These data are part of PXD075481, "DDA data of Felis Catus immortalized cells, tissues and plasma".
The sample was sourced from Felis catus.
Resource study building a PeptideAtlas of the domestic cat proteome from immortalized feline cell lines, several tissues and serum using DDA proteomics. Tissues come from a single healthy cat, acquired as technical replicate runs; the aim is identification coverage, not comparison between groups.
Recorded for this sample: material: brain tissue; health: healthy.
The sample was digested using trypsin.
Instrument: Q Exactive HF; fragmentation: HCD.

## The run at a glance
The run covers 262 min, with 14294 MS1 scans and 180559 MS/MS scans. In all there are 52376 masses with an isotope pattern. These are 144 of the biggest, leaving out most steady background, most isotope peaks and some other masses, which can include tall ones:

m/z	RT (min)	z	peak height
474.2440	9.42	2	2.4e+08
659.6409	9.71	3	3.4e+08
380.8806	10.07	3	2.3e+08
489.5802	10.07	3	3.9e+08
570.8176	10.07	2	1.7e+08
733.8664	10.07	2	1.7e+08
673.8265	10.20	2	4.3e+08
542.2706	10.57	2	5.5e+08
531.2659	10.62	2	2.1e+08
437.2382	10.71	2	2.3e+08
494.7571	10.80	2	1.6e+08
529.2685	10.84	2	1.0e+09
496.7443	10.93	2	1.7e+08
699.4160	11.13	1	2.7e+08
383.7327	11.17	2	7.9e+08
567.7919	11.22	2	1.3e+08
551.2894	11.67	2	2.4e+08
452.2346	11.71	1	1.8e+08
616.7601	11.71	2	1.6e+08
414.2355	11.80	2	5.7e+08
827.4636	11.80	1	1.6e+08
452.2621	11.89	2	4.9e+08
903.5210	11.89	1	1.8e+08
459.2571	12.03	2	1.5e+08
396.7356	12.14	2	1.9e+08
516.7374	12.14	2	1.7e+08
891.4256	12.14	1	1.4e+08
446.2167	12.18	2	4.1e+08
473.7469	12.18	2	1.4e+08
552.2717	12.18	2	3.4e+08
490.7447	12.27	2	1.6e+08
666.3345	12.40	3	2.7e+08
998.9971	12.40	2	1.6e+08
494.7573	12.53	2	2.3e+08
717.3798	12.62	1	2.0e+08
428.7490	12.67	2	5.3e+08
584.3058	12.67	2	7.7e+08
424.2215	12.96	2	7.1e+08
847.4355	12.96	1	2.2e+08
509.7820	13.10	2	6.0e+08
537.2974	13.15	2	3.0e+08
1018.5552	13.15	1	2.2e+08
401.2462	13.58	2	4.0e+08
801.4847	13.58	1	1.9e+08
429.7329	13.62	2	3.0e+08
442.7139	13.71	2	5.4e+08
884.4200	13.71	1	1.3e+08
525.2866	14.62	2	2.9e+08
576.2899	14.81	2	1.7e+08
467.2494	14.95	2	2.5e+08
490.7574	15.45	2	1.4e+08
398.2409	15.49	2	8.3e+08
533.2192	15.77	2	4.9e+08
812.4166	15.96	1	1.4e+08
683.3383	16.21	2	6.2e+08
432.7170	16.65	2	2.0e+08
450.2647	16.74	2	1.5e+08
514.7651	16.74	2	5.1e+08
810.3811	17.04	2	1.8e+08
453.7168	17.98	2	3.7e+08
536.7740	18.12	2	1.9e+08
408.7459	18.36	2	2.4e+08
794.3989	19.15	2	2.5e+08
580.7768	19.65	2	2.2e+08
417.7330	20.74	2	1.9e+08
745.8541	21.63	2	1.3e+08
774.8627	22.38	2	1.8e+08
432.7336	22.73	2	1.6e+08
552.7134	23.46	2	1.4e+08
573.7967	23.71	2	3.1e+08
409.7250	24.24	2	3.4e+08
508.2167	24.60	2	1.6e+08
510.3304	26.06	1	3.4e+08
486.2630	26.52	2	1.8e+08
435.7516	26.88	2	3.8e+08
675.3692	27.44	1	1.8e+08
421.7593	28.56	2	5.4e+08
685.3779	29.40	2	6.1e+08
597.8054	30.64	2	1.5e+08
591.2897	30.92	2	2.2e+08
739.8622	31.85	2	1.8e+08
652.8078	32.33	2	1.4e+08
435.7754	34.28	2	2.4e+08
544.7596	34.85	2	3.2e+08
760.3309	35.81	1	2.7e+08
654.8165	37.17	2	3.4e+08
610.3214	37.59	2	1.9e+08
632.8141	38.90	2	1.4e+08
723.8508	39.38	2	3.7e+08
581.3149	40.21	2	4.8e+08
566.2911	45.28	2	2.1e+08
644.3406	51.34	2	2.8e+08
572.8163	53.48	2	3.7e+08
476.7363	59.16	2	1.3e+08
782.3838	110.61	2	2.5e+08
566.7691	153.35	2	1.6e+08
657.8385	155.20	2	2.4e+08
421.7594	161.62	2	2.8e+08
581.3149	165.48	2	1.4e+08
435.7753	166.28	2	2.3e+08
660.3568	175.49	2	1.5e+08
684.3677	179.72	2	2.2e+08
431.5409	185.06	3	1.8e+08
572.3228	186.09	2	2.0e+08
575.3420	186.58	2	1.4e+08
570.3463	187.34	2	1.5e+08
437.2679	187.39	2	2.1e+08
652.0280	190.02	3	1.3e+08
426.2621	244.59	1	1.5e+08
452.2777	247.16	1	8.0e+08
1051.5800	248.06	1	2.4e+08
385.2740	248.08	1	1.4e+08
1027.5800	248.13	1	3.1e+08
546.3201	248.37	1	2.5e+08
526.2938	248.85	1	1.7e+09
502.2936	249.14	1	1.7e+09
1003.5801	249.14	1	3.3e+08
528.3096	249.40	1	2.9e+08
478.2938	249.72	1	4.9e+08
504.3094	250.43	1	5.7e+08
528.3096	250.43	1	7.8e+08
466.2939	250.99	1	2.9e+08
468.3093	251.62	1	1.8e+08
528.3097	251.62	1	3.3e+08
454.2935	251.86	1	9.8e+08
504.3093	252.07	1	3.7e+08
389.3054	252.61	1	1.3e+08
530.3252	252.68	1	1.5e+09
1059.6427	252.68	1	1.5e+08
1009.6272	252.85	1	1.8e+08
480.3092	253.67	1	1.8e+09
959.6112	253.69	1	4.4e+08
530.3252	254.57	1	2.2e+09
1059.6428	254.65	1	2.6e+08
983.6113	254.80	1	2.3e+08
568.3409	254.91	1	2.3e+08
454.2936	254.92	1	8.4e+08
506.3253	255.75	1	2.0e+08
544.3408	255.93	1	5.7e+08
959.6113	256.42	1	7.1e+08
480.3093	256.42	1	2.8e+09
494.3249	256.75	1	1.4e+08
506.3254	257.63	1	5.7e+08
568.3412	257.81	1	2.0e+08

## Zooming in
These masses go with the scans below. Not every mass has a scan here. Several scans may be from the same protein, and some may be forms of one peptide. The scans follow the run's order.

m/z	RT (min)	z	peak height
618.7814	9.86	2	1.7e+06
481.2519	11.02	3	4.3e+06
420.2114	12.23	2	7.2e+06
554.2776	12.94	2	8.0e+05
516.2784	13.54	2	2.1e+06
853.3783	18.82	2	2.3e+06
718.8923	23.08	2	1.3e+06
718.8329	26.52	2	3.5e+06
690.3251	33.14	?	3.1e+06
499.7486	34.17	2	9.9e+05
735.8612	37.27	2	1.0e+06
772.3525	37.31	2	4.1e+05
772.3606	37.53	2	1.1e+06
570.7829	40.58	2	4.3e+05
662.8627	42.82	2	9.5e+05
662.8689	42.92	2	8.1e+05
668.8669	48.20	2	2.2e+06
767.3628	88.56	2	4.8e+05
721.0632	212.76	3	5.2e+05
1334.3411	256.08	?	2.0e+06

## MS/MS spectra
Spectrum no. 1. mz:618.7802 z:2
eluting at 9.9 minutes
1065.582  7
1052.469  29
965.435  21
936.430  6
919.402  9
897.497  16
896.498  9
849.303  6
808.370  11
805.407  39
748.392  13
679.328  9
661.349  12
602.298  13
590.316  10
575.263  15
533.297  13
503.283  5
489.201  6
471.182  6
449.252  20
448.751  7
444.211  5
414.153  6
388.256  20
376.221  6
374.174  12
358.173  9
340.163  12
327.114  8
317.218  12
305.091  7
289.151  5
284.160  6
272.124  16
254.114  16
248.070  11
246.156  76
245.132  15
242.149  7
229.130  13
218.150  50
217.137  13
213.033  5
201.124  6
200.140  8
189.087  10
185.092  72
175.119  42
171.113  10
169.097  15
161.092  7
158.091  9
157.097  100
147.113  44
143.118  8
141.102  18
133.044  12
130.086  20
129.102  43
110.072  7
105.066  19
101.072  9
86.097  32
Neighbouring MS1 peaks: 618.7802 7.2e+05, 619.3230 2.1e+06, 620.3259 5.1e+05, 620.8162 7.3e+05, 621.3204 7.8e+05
Peaks accounted for:
y(1) +K 147.113
y(2) +A 218.150
y(3) +V 317.218
y(4) +A 388.256
y(5) +D 503.283
y(6) +S 590.316
y(7) +A 661.349
y(9) +GS 805.407
y(10) +C[+57.0215] 965.435
y(11) +S 1052.469
y(12)++ +P 575.263
b(2) +SP 185.092
b(3) +S 272.124
b(9) 849.303
y(1)-H2O 129.102
y(1)-NH3 130.086
y(2)-H2O 200.140
y(2)-NH3 201.124
b(3)-H2O 254.114
a(2) 157.097
internal AV-CO 143.118
internal AV 171.113
internal AVA 242.149
internal SC[+57.0215] 248.070
internal SC[+57.0215]G 305.091
imm C(cam) 133.044
Possible sequences:
#1 SPSC[+57.0215]GSASDAVAK (very high, 99%)
From: Trafficking protein particle complex 12 (TRAPPC12, A0ABI7VQ63)

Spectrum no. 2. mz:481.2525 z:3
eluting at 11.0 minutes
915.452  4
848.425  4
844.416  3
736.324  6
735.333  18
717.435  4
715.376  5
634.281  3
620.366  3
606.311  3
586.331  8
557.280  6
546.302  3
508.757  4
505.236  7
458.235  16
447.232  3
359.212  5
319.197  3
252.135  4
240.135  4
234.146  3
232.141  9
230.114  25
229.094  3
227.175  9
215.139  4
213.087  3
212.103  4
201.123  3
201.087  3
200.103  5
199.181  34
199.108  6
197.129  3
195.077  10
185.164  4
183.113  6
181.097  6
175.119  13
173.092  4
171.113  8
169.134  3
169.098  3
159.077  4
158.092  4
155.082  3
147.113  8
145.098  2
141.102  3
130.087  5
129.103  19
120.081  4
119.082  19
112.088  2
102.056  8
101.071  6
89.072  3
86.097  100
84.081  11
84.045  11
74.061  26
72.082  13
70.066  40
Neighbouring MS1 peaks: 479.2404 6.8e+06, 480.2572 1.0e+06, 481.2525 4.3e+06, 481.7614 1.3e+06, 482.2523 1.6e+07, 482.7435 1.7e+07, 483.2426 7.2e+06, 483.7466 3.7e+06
Peaks accounted for:
y(1) +R 175.119
y(2) +G 232.141
y(3)++ +E 181.097
y(4) +P 458.235
y(5) +K 586.331
y(6) +E 715.376
y(7) +E 844.416
y(8) +A 915.452
y(9)++ +T 508.757
y(10)++ +P 557.280
b(2) +TQ 230.114
y(1)-NH3 158.092
b(2)-H2O 212.103
b(2)-NH3 213.087
a(1) 74.061
imm P 70.066
imm V 72.082
imm E-H2O 84.045
imm K-NH3 84.081
imm Q 101.071
imm E 102.056
imm R-NH3 112.088
Possible sequences:
#1 TQVPTAEEKPEGR (very high, 99%)
From: Piccolo presynaptic cytomatrix protein (PCLO, A0ABI7YPI8)

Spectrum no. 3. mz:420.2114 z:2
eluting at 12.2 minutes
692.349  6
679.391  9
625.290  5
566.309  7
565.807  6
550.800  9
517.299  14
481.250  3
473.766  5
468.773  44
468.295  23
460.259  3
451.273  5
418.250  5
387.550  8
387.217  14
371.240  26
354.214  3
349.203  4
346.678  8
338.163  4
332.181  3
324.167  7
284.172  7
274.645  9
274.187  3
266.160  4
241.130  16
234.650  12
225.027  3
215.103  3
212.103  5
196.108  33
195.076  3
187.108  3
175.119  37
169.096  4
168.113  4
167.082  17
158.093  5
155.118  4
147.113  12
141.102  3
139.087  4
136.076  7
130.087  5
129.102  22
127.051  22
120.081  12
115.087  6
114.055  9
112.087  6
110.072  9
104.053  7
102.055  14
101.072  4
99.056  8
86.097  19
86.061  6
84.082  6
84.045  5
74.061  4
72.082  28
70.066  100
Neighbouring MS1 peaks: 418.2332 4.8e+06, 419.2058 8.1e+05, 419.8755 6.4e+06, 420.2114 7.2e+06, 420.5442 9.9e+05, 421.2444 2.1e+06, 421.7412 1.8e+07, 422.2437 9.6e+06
Peaks accounted for:
y(1) +K 147.113
y(2) +H 284.172
b(1) +[+42.0106]-A 114.055
y(1)-H2O 129.102
y(1)-NH3 130.087
y(2)-H2O 266.160
b(6)-H2O++ 338.163
a(1) 86.061
a(2) 215.103
imm E-H2O 84.045
imm K-NH3 84.082
imm L/I 86.097
imm E 102.055
imm H 110.072
Possible sequences:
#1 [+42.0106]-AEAELHK (low, 60%)
#2 [+42.0106]-AEAEIHK (very low, 25%)
#3 none of these (very low, 15%)
From: A-kinase anchor protein 2 C-terminal domain-containing protein (PALM2AKAP2, A0ABI7WIE6)

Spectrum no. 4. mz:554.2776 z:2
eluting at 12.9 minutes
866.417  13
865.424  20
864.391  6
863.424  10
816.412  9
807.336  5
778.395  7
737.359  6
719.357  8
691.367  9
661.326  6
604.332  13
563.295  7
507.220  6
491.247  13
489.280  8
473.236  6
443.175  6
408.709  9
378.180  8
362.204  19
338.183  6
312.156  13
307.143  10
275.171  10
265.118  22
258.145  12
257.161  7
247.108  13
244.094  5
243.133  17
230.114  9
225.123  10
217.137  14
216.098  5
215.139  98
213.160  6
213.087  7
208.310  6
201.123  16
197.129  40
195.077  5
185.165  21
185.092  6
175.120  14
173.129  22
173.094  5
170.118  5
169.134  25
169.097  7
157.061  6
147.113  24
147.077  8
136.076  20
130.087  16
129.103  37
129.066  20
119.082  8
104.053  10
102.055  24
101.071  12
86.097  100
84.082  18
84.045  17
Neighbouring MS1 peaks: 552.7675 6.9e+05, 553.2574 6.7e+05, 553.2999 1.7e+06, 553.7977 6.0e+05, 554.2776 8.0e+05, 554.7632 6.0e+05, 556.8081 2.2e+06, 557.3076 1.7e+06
Peaks accounted for:
y(1) +K 147.113
y(2) +Q 275.171
y(3) +S 362.204
y(4) +E 491.247
y(5) +I 604.332
y(6) +S 691.367
y(7) +S 778.395
y(8) +S 865.424
b(2) +EI 243.133
y(1)-H2O 129.103
y(1)-NH3 130.087
y(2)-H2O 257.161
y(2)-NH3 258.145
y(4)-H2O 473.236
b(2)-H2O 225.123
b(3)-H2O 312.156
a(1) 102.055
a(2) 215.139
internal IS-CO 173.129
internal IS 201.123
internal SQ 216.098
imm E-H2O 84.045
imm K-NH3 84.082
imm L/I 86.097
imm Q 101.071
Possible sequences:
#1 EISSSIESQK (very high, 99%)
From: Piccolo presynaptic cytomatrix protein (PCLO, A0ABI7YPI8)

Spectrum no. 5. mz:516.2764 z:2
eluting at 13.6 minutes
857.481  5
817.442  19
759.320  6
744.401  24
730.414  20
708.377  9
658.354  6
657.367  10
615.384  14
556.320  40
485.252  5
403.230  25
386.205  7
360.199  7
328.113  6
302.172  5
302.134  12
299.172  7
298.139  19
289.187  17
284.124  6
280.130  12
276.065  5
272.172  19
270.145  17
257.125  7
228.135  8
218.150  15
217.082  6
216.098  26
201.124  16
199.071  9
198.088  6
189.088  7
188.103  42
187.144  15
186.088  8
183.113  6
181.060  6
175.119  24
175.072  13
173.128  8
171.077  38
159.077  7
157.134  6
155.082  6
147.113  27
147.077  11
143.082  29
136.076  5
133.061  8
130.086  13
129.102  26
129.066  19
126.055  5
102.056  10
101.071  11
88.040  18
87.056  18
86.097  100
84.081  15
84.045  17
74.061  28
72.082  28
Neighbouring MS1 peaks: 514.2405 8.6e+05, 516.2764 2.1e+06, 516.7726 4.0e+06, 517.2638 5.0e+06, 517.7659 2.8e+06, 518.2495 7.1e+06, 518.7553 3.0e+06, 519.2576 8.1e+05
Peaks accounted for:
y(1) +R 175.119
y(3) +GQ 360.199
y(5) +PV 556.320
y(6) +T 657.367
y(7) +S 744.401
y(8) +L 857.481
b(2) +SS 175.072
b(3)-H2O 270.145
a(2) 147.077
internal LST 302.172
imm V 72.082
imm T 74.061
imm Q-NH3 84.045
imm L/I 86.097
imm Q 101.071
Possible sequences:
#1 SSLSTPVGQR (very high, 99%)
From: Trafficking protein particle complex 12 (TRAPPC12, A0ABI7VQ63)

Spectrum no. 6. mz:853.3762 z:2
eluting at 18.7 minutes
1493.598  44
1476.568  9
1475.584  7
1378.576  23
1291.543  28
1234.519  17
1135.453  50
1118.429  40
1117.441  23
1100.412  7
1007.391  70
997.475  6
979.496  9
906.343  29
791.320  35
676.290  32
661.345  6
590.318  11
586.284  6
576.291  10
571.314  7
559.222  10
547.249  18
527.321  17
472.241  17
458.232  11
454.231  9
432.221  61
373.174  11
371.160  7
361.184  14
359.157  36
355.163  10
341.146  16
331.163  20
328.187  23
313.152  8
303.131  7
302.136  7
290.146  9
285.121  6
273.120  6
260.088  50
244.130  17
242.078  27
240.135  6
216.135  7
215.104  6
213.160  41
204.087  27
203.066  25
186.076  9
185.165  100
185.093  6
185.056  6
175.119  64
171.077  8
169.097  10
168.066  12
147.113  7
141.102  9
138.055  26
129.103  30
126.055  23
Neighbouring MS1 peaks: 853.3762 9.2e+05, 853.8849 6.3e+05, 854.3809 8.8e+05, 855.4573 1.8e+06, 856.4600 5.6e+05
Peaks accounted for:
y(1) +R 175.119
y(2) +D 290.146
y(3) +A 361.184
y(4) +A 432.221
y(5) +D 547.249
y(6) +E 676.290
y(7) +D 791.320
y(8) +D 906.343
y(9) +T 1007.391
y(10) +Q 1135.453
y(11) +V 1234.519
y(12) +G 1291.543
y(13) +S 1378.576
y(14) +D 1493.598
b(2) +IV 213.160
b(3) +D 328.187
b(5) +SG 472.241
b(6) +V 571.314
y(2)-NH3 273.120
y(10)-H2O 1117.441
y(10)-NH3 1118.429
y(10)-H2O++ 559.222
y(14)-H2O 1475.584
y(14)-NH3 1476.568
b(5)-H2O 454.231
a(2) 185.165
internal DS-H2O 185.056
internal DS 203.066
internal VD 215.104
internal DSG-H2O 242.078
internal SGV 244.130
internal DSG 260.088
internal VDS 302.136
internal VDSG 359.157
Possible sequences:
#1 IVDSGVQTDDEDAADR (very high, 99%)
From: Piccolo presynaptic cytomatrix protein (PCLO, A0ABI7YPI8)

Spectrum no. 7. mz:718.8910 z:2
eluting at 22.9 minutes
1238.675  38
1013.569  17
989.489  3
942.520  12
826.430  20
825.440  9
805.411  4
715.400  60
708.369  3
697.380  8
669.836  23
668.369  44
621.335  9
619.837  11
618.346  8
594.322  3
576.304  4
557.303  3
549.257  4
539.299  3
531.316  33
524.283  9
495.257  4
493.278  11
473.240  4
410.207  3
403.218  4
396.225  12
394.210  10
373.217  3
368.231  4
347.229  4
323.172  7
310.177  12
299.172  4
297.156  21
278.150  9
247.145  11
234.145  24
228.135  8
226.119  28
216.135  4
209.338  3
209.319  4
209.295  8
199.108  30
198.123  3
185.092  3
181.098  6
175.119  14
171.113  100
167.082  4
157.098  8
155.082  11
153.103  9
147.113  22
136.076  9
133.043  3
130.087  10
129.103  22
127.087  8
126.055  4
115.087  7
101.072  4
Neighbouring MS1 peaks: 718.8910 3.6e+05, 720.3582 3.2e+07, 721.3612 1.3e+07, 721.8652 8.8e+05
Peaks accounted for:
y(1) +K 147.113
y(2) +S 234.145
y(3) +L 347.229
y(5) +PS 531.316
y(6) +S 618.346
y(7) +P 715.400
y(9) +VQ 942.520
y(10) +A 1013.569
y(12) +PQ 1238.675
y(12)++ 619.837
y(13)++ +P 668.369
b(2) +TP 199.108
b(5) +PQA 495.257
b(6) +V 594.322
y(1)-H2O 129.103
y(1)-NH3 130.087
y(2)-H2O 216.135
y(8)-H2O 825.440
y(8)-NH3 826.430
b(2)-H2O 181.098
b(3)-H2O 278.150
a(2) 171.113
internal PS-CO 157.098
internal PS-H2O 167.082
internal PS 185.092
internal PQ-CO 198.123
internal PQ 226.119
internal VQ 228.135
internal PQA 297.156
internal QAV 299.172
internal PPQ 323.172
internal PPQA 394.210
internal PQAV 396.225
internal PPQAV 493.278
internal PQAVQ 524.283
internal PPQAVQ 621.335
imm Q 101.072
Possible sequences:
#1 TPPQAVQPSPSLSK (very high, 99%)
From: Trafficking protein particle complex 12 (TRAPPC12, A0ABI7VQ63)

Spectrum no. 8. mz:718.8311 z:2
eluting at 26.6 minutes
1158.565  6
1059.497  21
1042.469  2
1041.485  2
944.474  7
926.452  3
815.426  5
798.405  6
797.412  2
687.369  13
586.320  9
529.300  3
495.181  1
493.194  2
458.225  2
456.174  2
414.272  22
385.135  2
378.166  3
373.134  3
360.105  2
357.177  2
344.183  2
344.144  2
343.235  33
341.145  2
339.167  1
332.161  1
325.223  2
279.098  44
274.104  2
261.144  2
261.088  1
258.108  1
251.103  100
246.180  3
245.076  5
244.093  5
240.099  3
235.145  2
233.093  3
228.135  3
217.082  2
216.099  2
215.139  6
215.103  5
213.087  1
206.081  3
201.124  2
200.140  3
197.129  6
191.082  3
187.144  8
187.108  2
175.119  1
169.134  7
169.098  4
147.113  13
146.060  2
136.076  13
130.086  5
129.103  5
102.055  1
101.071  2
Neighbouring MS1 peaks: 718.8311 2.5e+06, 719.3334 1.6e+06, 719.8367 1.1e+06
Peaks accounted for:
y(1) +K 147.113
y(2) +V 246.180
y(3) +P 343.235
y(4) +A 414.272
y(5) +D 529.300
y(6) +G 586.320
y(7) +T 687.369
y(8) +Q 815.426
y(9) +E 944.474
y(10) +D 1059.497
y(11) +V 1158.565
b(2) +DY 279.098
b(3) +V 378.166
b(4) +D 493.194
y(1)-H2O 129.103
y(1)-NH3 130.086
y(3)-H2O 325.223
y(8)-H2O 797.412
y(8)-NH3 798.405
y(9)-H2O 926.452
y(10)-H2O 1041.485
y(10)-NH3 1042.469
b(2)-H2O 261.088
a(2) 251.103
internal AP 169.098
internal PV-CO 169.134
internal VD-CO 187.108
internal PV 197.129
internal VD 215.103
internal DE-CO 217.082
internal EQ-H2O 240.099
internal GDA 244.093
internal DE 245.076
internal EQ 258.108
internal TGD 274.104
internal GDAP 341.145
internal VDE 344.144
internal DEQ 373.134
imm Q 101.071
imm E 102.055
imm Y 136.076
Possible sequences:
#1 DYVDEQTGDAPVK (very high, 99%)
From: VPS50 subunit of EARP/GARPII complex (VPS50, A0ABI7WMN8)

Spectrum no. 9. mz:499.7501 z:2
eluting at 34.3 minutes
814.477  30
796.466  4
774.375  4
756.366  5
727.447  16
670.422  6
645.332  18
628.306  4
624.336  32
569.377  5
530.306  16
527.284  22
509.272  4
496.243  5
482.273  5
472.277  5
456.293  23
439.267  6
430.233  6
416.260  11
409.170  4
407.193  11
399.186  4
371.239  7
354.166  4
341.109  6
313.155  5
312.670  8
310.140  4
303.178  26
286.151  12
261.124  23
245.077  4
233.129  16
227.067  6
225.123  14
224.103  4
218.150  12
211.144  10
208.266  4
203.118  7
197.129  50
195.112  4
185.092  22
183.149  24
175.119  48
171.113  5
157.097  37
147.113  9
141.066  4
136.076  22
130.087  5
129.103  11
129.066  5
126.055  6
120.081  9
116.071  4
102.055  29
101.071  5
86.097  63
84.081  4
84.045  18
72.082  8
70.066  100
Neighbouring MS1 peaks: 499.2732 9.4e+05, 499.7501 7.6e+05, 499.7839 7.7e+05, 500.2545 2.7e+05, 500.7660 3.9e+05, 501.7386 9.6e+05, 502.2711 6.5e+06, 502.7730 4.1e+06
Peaks accounted for:
y(1) +R 175.119
y(2) +Q 303.178
y(3) +I 416.260
y(4) +N 530.306
y(5) +D 645.332
y(6) +E 774.375
b(2) +[-17.0265]-QL 225.123
b(3) +E 354.166
y(2)-NH3 286.151
y(5)-NH3 628.306
y(6)-H2O 756.366
a(1) 84.045
a(2) 197.129
imm L/I 86.097
imm Q 101.071
imm E 102.055
Possible sequences:
#1 [-17.0265]-QLEDNIQR (very high, 99%)
From: A-kinase anchor protein 2 C-terminal domain-containing protein (PALM2AKAP2, A0ABI7WIE6)
Another precursor seems to contribute: SPSGTLPALR, charge 2, m/z 499.78; its peaks: b(2) 185.092, y(4) 456.293, y(5) 569.377, y(6) 670.422, y(7) 727.447, y(8) 814.477

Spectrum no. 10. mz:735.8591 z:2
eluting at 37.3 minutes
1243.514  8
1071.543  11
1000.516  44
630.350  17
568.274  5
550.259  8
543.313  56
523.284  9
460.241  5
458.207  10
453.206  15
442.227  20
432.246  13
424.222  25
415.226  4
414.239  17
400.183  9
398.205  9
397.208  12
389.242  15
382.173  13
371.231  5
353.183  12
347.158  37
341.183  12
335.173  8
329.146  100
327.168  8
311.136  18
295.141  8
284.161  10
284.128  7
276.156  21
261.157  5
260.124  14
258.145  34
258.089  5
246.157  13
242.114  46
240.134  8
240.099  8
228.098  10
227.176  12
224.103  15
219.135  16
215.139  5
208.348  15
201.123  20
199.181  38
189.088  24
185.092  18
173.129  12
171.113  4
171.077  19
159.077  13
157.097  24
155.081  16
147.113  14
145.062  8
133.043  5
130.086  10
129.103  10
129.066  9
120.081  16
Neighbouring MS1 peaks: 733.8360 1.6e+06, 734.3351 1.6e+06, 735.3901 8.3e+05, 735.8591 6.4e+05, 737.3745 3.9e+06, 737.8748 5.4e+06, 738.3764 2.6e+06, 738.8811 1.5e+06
Peaks accounted for:
y(1) +K 147.113
y(2) +E 276.156
y(3) +I 389.242
y(5) +PG 543.313
y(6) +S 630.350
y(9) +PC[+57.0215]L 1000.516
y(10) +A 1071.543
b(2) +SP 185.092
b(3) +G 242.114
b(4) +S 329.146
b(5) +A 400.183
b(7) +AP 568.274
y(1)-H2O 129.103
y(1)-NH3 130.086
y(2)-H2O 258.145
y(3)-H2O 371.231
b(3)-H2O 224.103
b(4)-H2O 311.136
b(5)-H2O 382.173
b(6)-H2O 453.206
b(7)-H2O 550.259
a(2) 157.097
internal GS 145.062
internal PG 155.081
internal SA 159.077
internal GI 171.113
internal LS-CO 173.129
internal LS 201.123
internal AAP 240.134
internal PC[+57.0215] 258.089
internal SAAP 327.168
internal PGIE 397.208
internal PC[+57.0215]LS 458.207
imm C(cam) 133.043
Possible sequences:
#1 SPGSAAPC[+57.0215]LSPGIEK (very high, 99%)
From: Trafficking protein particle complex 12 (TRAPPC12, A0ABI7VQ63)

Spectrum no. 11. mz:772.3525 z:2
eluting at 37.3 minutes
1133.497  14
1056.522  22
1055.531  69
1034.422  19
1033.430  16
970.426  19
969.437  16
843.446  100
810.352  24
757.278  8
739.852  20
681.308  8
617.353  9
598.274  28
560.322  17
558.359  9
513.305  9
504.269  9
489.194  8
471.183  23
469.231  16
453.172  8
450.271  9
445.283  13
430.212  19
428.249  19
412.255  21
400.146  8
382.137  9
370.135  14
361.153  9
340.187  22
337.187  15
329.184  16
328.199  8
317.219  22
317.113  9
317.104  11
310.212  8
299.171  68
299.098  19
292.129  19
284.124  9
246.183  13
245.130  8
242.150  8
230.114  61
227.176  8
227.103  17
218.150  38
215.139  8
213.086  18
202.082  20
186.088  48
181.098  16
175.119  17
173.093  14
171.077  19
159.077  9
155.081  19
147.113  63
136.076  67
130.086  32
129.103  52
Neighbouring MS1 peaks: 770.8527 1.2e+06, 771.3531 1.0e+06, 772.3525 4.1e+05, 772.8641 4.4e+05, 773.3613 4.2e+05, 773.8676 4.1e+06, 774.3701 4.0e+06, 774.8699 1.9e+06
Peaks accounted for:
y(1) +K 147.113
y(2) +V 246.183
y(4) +EE 504.269
y(5) +L 617.353
y(7) +PE 843.446
y(9) +PD 1055.531
b(3) +GGS 202.082
b(4) +D 317.113
b(6) +AT 489.194
y(1)-H2O 129.103
y(1)-NH3 130.086
b(4)-H2O 299.098
b(5)-H2O 370.135
b(6)-H2O 471.183
internal PEL 340.187
internal PELE 469.231
internal PELEE 598.274
internal PDPELE 681.308
Possible sequences:
#1 GGSDATPDPELEEVK (very high, 99%)
From: Trafficking protein particle complex 12 (TRAPPC12, A0ABI7VQ63)

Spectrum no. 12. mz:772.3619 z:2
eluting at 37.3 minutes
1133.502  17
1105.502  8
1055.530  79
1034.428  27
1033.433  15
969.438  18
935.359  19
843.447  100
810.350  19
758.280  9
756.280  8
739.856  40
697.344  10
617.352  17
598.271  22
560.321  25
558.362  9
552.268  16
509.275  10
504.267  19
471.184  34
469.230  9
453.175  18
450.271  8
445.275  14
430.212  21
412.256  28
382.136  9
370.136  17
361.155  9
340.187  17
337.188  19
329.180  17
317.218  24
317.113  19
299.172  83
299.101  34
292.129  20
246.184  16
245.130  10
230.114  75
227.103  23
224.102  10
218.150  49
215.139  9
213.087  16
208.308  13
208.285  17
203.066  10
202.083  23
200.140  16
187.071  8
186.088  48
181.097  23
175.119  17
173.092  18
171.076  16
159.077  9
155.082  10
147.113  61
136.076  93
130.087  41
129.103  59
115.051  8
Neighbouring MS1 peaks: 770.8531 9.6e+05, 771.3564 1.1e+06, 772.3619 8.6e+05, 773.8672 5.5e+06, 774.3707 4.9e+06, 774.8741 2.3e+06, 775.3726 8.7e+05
The same precursor as scan 11 and at about the same time. The peaks in common include scan 11's b(3), b(4), y(1), y(2), y(4), y(5), y(7) and y(9).
Peaks accounted for:
y(1) +K 147.113
y(2) +V 246.184
y(4) +EE 504.267
y(5) +L 617.352
y(7) +PE 843.447
y(9) +PD 1055.530
b(2) +GG 115.051
b(3) +S 202.083
b(4) +D 317.113
y(1)-H2O 129.103
y(1)-NH3 130.087
b(4)-H2O 299.101
b(5)-H2O 370.136
b(6)-H2O 471.184
internal PEL 340.187
internal PELE 469.230
internal PDPEL 552.268
internal PELEE 598.271
internal PELEEV 697.344
Possible sequences:
#1 GGSDATPDPELEEVK (very high, 99%)
From: Trafficking protein particle complex 12 (TRAPPC12, A0ABI7VQ63)

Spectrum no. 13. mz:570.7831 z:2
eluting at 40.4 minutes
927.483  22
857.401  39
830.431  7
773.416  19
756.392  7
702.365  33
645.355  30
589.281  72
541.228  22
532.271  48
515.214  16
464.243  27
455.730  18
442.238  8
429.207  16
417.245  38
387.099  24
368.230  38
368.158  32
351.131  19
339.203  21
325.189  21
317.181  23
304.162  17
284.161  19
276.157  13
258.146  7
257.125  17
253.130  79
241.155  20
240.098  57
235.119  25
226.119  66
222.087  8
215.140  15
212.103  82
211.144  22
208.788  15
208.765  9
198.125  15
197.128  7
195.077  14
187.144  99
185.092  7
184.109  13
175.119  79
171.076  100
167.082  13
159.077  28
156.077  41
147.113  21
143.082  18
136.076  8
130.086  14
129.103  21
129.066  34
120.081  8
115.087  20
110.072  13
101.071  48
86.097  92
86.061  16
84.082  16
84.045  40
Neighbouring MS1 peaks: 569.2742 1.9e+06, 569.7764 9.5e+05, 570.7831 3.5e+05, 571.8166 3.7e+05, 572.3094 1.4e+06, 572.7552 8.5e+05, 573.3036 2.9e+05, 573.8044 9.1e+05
Peaks accounted for:
y(1) +R 175.119
y(2) +E 304.162
y(3) +L 417.245
y(4) +D 532.271
y(5) +L 645.355
y(6) +Q 773.416
b(2) +[-17.0265]-QQ 240.098
b(3) +Q 368.158
y(6)-NH3 756.392
y(7)-H2O++ 442.238
b(2)-H2O 222.087
b(3)-NH3 351.131
a(1) 84.045
a(2) 212.103
imm L/I 86.097
imm Q 101.071
Possible sequences:
#1 [-17.0265]-QQQQLDLER (very high, 99%)
From: Piccolo presynaptic cytomatrix protein (PCLO, A0ABI7YPI8)
Another precursor seems to contribute: TLPQLPSEEK, charge 2, m/z 571.31; its peaks: y(1) 147.113, b(2) 215.140, y(2) 276.157, y(5) 589.281, y(6) 702.365, y(7) 830.431, y(8) 927.483

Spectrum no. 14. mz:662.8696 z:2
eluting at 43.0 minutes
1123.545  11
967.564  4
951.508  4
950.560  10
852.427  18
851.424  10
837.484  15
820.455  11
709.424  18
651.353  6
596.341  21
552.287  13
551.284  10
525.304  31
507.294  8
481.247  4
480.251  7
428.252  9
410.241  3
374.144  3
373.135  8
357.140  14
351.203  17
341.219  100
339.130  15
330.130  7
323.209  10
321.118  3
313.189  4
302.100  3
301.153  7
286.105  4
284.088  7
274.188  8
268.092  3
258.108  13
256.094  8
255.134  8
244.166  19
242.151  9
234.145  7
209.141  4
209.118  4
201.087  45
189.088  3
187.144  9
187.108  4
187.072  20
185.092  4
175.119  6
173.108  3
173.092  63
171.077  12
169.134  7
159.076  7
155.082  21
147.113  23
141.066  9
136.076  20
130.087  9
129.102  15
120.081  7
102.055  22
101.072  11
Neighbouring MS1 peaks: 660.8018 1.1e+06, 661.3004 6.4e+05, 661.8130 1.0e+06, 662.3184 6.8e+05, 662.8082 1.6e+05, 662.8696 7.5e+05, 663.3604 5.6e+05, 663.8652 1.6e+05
Peaks accounted for:
y(1) +K 147.113
y(2) +P 244.166
y(3) +P 341.219
y(4) +S 428.252
y(5) +P 525.304
y(6) +A 596.341
y(7) +L 709.424
y(8) +Q 837.484
y(9) +L 950.560
b(2) +AD 187.072
y(1)-H2O 129.102
y(1)-NH3 130.087
y(3)-H2O 323.209
y(4)-H2O 410.241
y(5)-H2O 507.294
y(8)-NH3 820.455
b(3)-H2O 256.094
b(4)-H2O 357.140
a(2) 159.076
internal QLA 313.189
imm Q 101.072
Possible sequences:
#1 ADSTLQLAPSPPK (high, 90%)
From: Piccolo presynaptic cytomatrix protein (PCLO, A0ABI7YPI8)
Another precursor seems to contribute: AEGDVSNVAEGFK, charge 2, m/z 661.81; its peaks: b(2) 201.087, b(3) 258.108, y(3) 351.203, b(4) 373.135, y(5) 551.284, y(8) 851.424

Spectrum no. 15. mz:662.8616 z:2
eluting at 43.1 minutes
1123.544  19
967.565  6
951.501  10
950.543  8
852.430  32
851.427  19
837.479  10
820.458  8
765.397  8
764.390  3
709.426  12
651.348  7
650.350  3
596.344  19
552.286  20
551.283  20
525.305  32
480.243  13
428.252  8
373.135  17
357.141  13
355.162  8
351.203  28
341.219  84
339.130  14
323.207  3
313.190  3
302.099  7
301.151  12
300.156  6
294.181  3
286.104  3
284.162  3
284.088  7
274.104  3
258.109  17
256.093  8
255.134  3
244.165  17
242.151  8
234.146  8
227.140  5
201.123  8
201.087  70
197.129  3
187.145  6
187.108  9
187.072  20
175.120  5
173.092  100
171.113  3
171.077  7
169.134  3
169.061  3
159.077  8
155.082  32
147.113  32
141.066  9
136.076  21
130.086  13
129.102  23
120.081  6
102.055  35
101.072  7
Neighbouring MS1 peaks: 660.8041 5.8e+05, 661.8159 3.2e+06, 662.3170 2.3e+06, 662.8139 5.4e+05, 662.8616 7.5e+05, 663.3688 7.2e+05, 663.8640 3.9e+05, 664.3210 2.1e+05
The same precursor as scan 14 and at about the same time. The peaks in common include that scan's y(1), y(2), y(3), y(4), y(5), y(6), y(7) and y(8).
Peaks accounted for:
y(1) +K 147.113
y(2) +P 244.165
y(3) +P 341.219
y(4) +S 428.252
y(5) +P 525.305
y(6) +A 596.344
y(7) +L 709.426
y(8) +Q 837.479
b(2) +AD 187.072
b(3) +S 274.104
y(1)-H2O 129.102
y(1)-NH3 130.086
y(2)-NH3 227.140
y(3)-H2O 323.207
y(8)-NH3 820.458
b(2)-H2O 169.061
b(3)-H2O 256.093
b(4)-H2O 357.141
a(2) 159.077
internal QLA 313.190
imm Q 101.072
Possible sequences:
#1 ADSTLQLAPSPPK (very high, 99%)
From: Piccolo presynaptic cytomatrix protein (PCLO, A0ABI7YPI8)
Another precursor seems to contribute: AEGDVSNVAEGFK, charge 2, m/z 661.81; its peaks: b(2) 201.087, b(3) 258.109, y(2) 294.181, y(3) 351.203, b(4) 373.135, y(4) 480.243, y(5) 551.283, y(6) 650.350, y(7) 764.390, y(8) 851.427

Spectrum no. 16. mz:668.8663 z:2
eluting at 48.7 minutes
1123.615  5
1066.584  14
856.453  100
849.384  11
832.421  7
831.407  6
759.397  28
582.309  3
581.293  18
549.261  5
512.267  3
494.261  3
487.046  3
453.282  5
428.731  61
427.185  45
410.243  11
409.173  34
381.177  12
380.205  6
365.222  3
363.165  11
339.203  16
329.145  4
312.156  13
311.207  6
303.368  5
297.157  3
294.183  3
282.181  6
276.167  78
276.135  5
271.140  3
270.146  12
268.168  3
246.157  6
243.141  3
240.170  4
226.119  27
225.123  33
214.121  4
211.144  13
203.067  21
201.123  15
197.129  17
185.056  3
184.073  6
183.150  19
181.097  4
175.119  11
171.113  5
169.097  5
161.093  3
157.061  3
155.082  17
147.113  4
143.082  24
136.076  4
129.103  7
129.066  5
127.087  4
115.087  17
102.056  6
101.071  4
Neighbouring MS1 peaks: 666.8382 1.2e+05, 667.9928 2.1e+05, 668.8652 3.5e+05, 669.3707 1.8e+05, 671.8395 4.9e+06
Peaks accounted for:
y(1) +R 175.119
y(2) +T 276.167
y(5) +SAD 549.261
y(7) +PI 759.397
y(7)++ 380.205
y(8) +P 856.453
y(8)++ 428.731
y(10) +PL 1066.584
y(11) +G 1123.615
b(2) +AA 143.082
b(3) +A 214.121
b(4) +G 271.140
a(2) 115.087
internal AG-CO 101.071
internal GP-CO 127.087
internal AG 129.066
internal GP 155.082
internal PL-CO 183.150
internal IS 201.123
internal PL 211.144
internal AGP 226.119
internal GPL 268.168
internal AAGP 297.157
internal AGPL 339.203
internal GPLP 365.222
internal PPISAD 581.293
Possible sequences:
#1 AAAGPLPPISADTR (very high, 99%)
From: Piccolo presynaptic cytomatrix protein (PCLO, A0ABI7YPI8)

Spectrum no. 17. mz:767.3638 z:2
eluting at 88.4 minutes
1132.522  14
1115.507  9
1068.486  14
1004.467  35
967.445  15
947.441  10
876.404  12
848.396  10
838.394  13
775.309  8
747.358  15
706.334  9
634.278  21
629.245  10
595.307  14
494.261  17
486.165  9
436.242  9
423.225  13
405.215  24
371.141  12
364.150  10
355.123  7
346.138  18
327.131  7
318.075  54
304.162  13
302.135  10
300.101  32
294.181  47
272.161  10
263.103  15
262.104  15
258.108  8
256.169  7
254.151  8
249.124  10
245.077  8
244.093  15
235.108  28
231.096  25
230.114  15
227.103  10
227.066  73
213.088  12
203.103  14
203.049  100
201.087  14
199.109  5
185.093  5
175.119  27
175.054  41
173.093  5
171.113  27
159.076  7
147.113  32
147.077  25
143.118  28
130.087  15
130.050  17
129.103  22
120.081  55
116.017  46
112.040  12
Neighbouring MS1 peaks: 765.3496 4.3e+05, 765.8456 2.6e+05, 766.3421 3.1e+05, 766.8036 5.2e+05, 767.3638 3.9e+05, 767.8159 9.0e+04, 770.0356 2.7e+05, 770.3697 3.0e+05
Peaks accounted for:
y(1) +R 175.119
y(2) +E 304.162
y(5) +SNE 634.278
y(6) +L 747.358
y(7) +E 876.404
y(8) +A 947.441
y(9) +G 1004.467
y(10) +Q 1132.522
b(2) +AV 171.113
b(3) +T 272.161
y(10)-NH3 1115.507
b(3)-H2O 254.151
a(2) 143.118
Possible sequences:
#1 AVTEQGAELSNEER at M+1 (high, 90%)
From: 14-3-3 protein theta (YWHAB, A0ABI7VTP6)

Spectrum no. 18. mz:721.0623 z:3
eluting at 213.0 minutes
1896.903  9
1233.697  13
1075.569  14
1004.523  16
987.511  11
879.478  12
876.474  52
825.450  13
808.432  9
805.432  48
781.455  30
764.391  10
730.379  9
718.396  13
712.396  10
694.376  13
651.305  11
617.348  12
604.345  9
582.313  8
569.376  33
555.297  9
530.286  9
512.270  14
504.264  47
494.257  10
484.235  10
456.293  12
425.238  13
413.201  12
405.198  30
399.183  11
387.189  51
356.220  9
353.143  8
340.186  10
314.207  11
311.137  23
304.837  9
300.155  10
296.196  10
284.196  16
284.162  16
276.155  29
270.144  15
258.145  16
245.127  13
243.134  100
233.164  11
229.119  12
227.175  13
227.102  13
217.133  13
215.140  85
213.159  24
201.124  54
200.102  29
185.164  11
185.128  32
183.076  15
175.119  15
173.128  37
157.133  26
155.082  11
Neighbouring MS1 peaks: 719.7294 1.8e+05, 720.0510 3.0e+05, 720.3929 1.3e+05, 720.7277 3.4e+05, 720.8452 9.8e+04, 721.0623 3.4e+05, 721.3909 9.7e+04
Peaks accounted for:
y(2) +EK 276.155
y(3) +E 405.198
y(4) +V 504.264
y(5) +L 617.348
y(6) +T 718.396
y(7) +S 805.432
y(8) +A 876.474
y(9) +Q 1004.523
y(10) +A 1075.569
b(2) +LE 243.134
b(5) +STV 530.286
y(2)-H2O 258.145
y(3)-H2O 387.189
y(9)-NH3 987.511
y(9)-NH3++ 494.257
b(4)-H2O 413.201
b(5)-H2O 512.270
b(7)-H2O 712.396
a(2) 215.140
internal TV-CO 173.128
internal VL-CO 185.164
internal AQ 200.102
internal TV 201.124
internal VL 213.159
internal IL 227.175
internal VE 229.119
internal TVL-H2O 296.196
internal TVL 314.207
internal ILE 356.220
Possible sequences:
#1 LESTVLSILEAQASTLVEEK at M+1 (very high, 99%)
From: Piccolo presynaptic cytomatrix protein (PCLO, A0ABI7YPI8)

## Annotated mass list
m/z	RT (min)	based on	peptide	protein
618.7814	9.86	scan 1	SPSC[+57.0215]GSASDAVAK	TRAPPC12
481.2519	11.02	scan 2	TQVPTAEEKPEGR	PCLO
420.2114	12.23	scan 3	[+42.0106]-AEAELHK (I or L uncertain)	PALM2AKAP2
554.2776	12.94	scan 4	EISSSIESQK	PCLO
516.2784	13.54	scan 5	SSLSTPVGQR	TRAPPC12
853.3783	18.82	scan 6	IVDSGVQTDDEDAADR	PCLO
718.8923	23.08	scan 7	TPPQAVQPSPSLSK	TRAPPC12
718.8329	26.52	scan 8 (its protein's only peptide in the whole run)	DYVDEQTGDAPVK	VPS50 (rests on one peptide)
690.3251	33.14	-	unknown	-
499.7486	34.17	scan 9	[-17.0265]-QLEDNIQR	PALM2AKAP2
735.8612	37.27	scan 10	SPGSAAPC[+57.0215]LSPGIEK	TRAPPC12
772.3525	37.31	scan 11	GGSDATPDPELEEVK	TRAPPC12
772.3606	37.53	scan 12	GGSDATPDPELEEVK	TRAPPC12
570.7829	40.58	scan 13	[-17.0265]-QQQQLDLER	PCLO
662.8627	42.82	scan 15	ADSTLQLAPSPPK	PCLO
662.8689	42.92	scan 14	ADSTLQLAPSPPK	PCLO
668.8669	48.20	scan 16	AAAGPLPPISADTR	PCLO
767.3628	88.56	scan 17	AVTEQGAELSNEER at M+1	YWHAB
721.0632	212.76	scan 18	LESTVLSILEAQASTLVEEK at M+1	PCLO
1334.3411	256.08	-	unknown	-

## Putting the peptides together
- Scans 1, 5, 7, 10, 11 and 12: 5 peptides of Trafficking protein particle complex 12 (TRAPPC12, A0ABI7VQ63). These scans cover residues 173-187, 251-277 and 318-342 of its 877 residues.
- Scans 2, 4, 6, 13, 14, 15, 16 and 18: 7 peptides of Piccolo presynaptic cytomatrix protein (PCLO, A0ABI7YPI8). These scans cover residues 1274-1286, 1418-1437, 1589-1598, 3221-3229, 3451-3466, 3617-3629 and 4387-4400 of its 5214 residues.
- Scans 3 and 9: 2 peptides of A-kinase anchor protein 2 C-terminal domain-containing protein (PALM2AKAP2, A0ABI7WIE6). These scans cover residues 2-8 and 79-86 of its 1319 residues.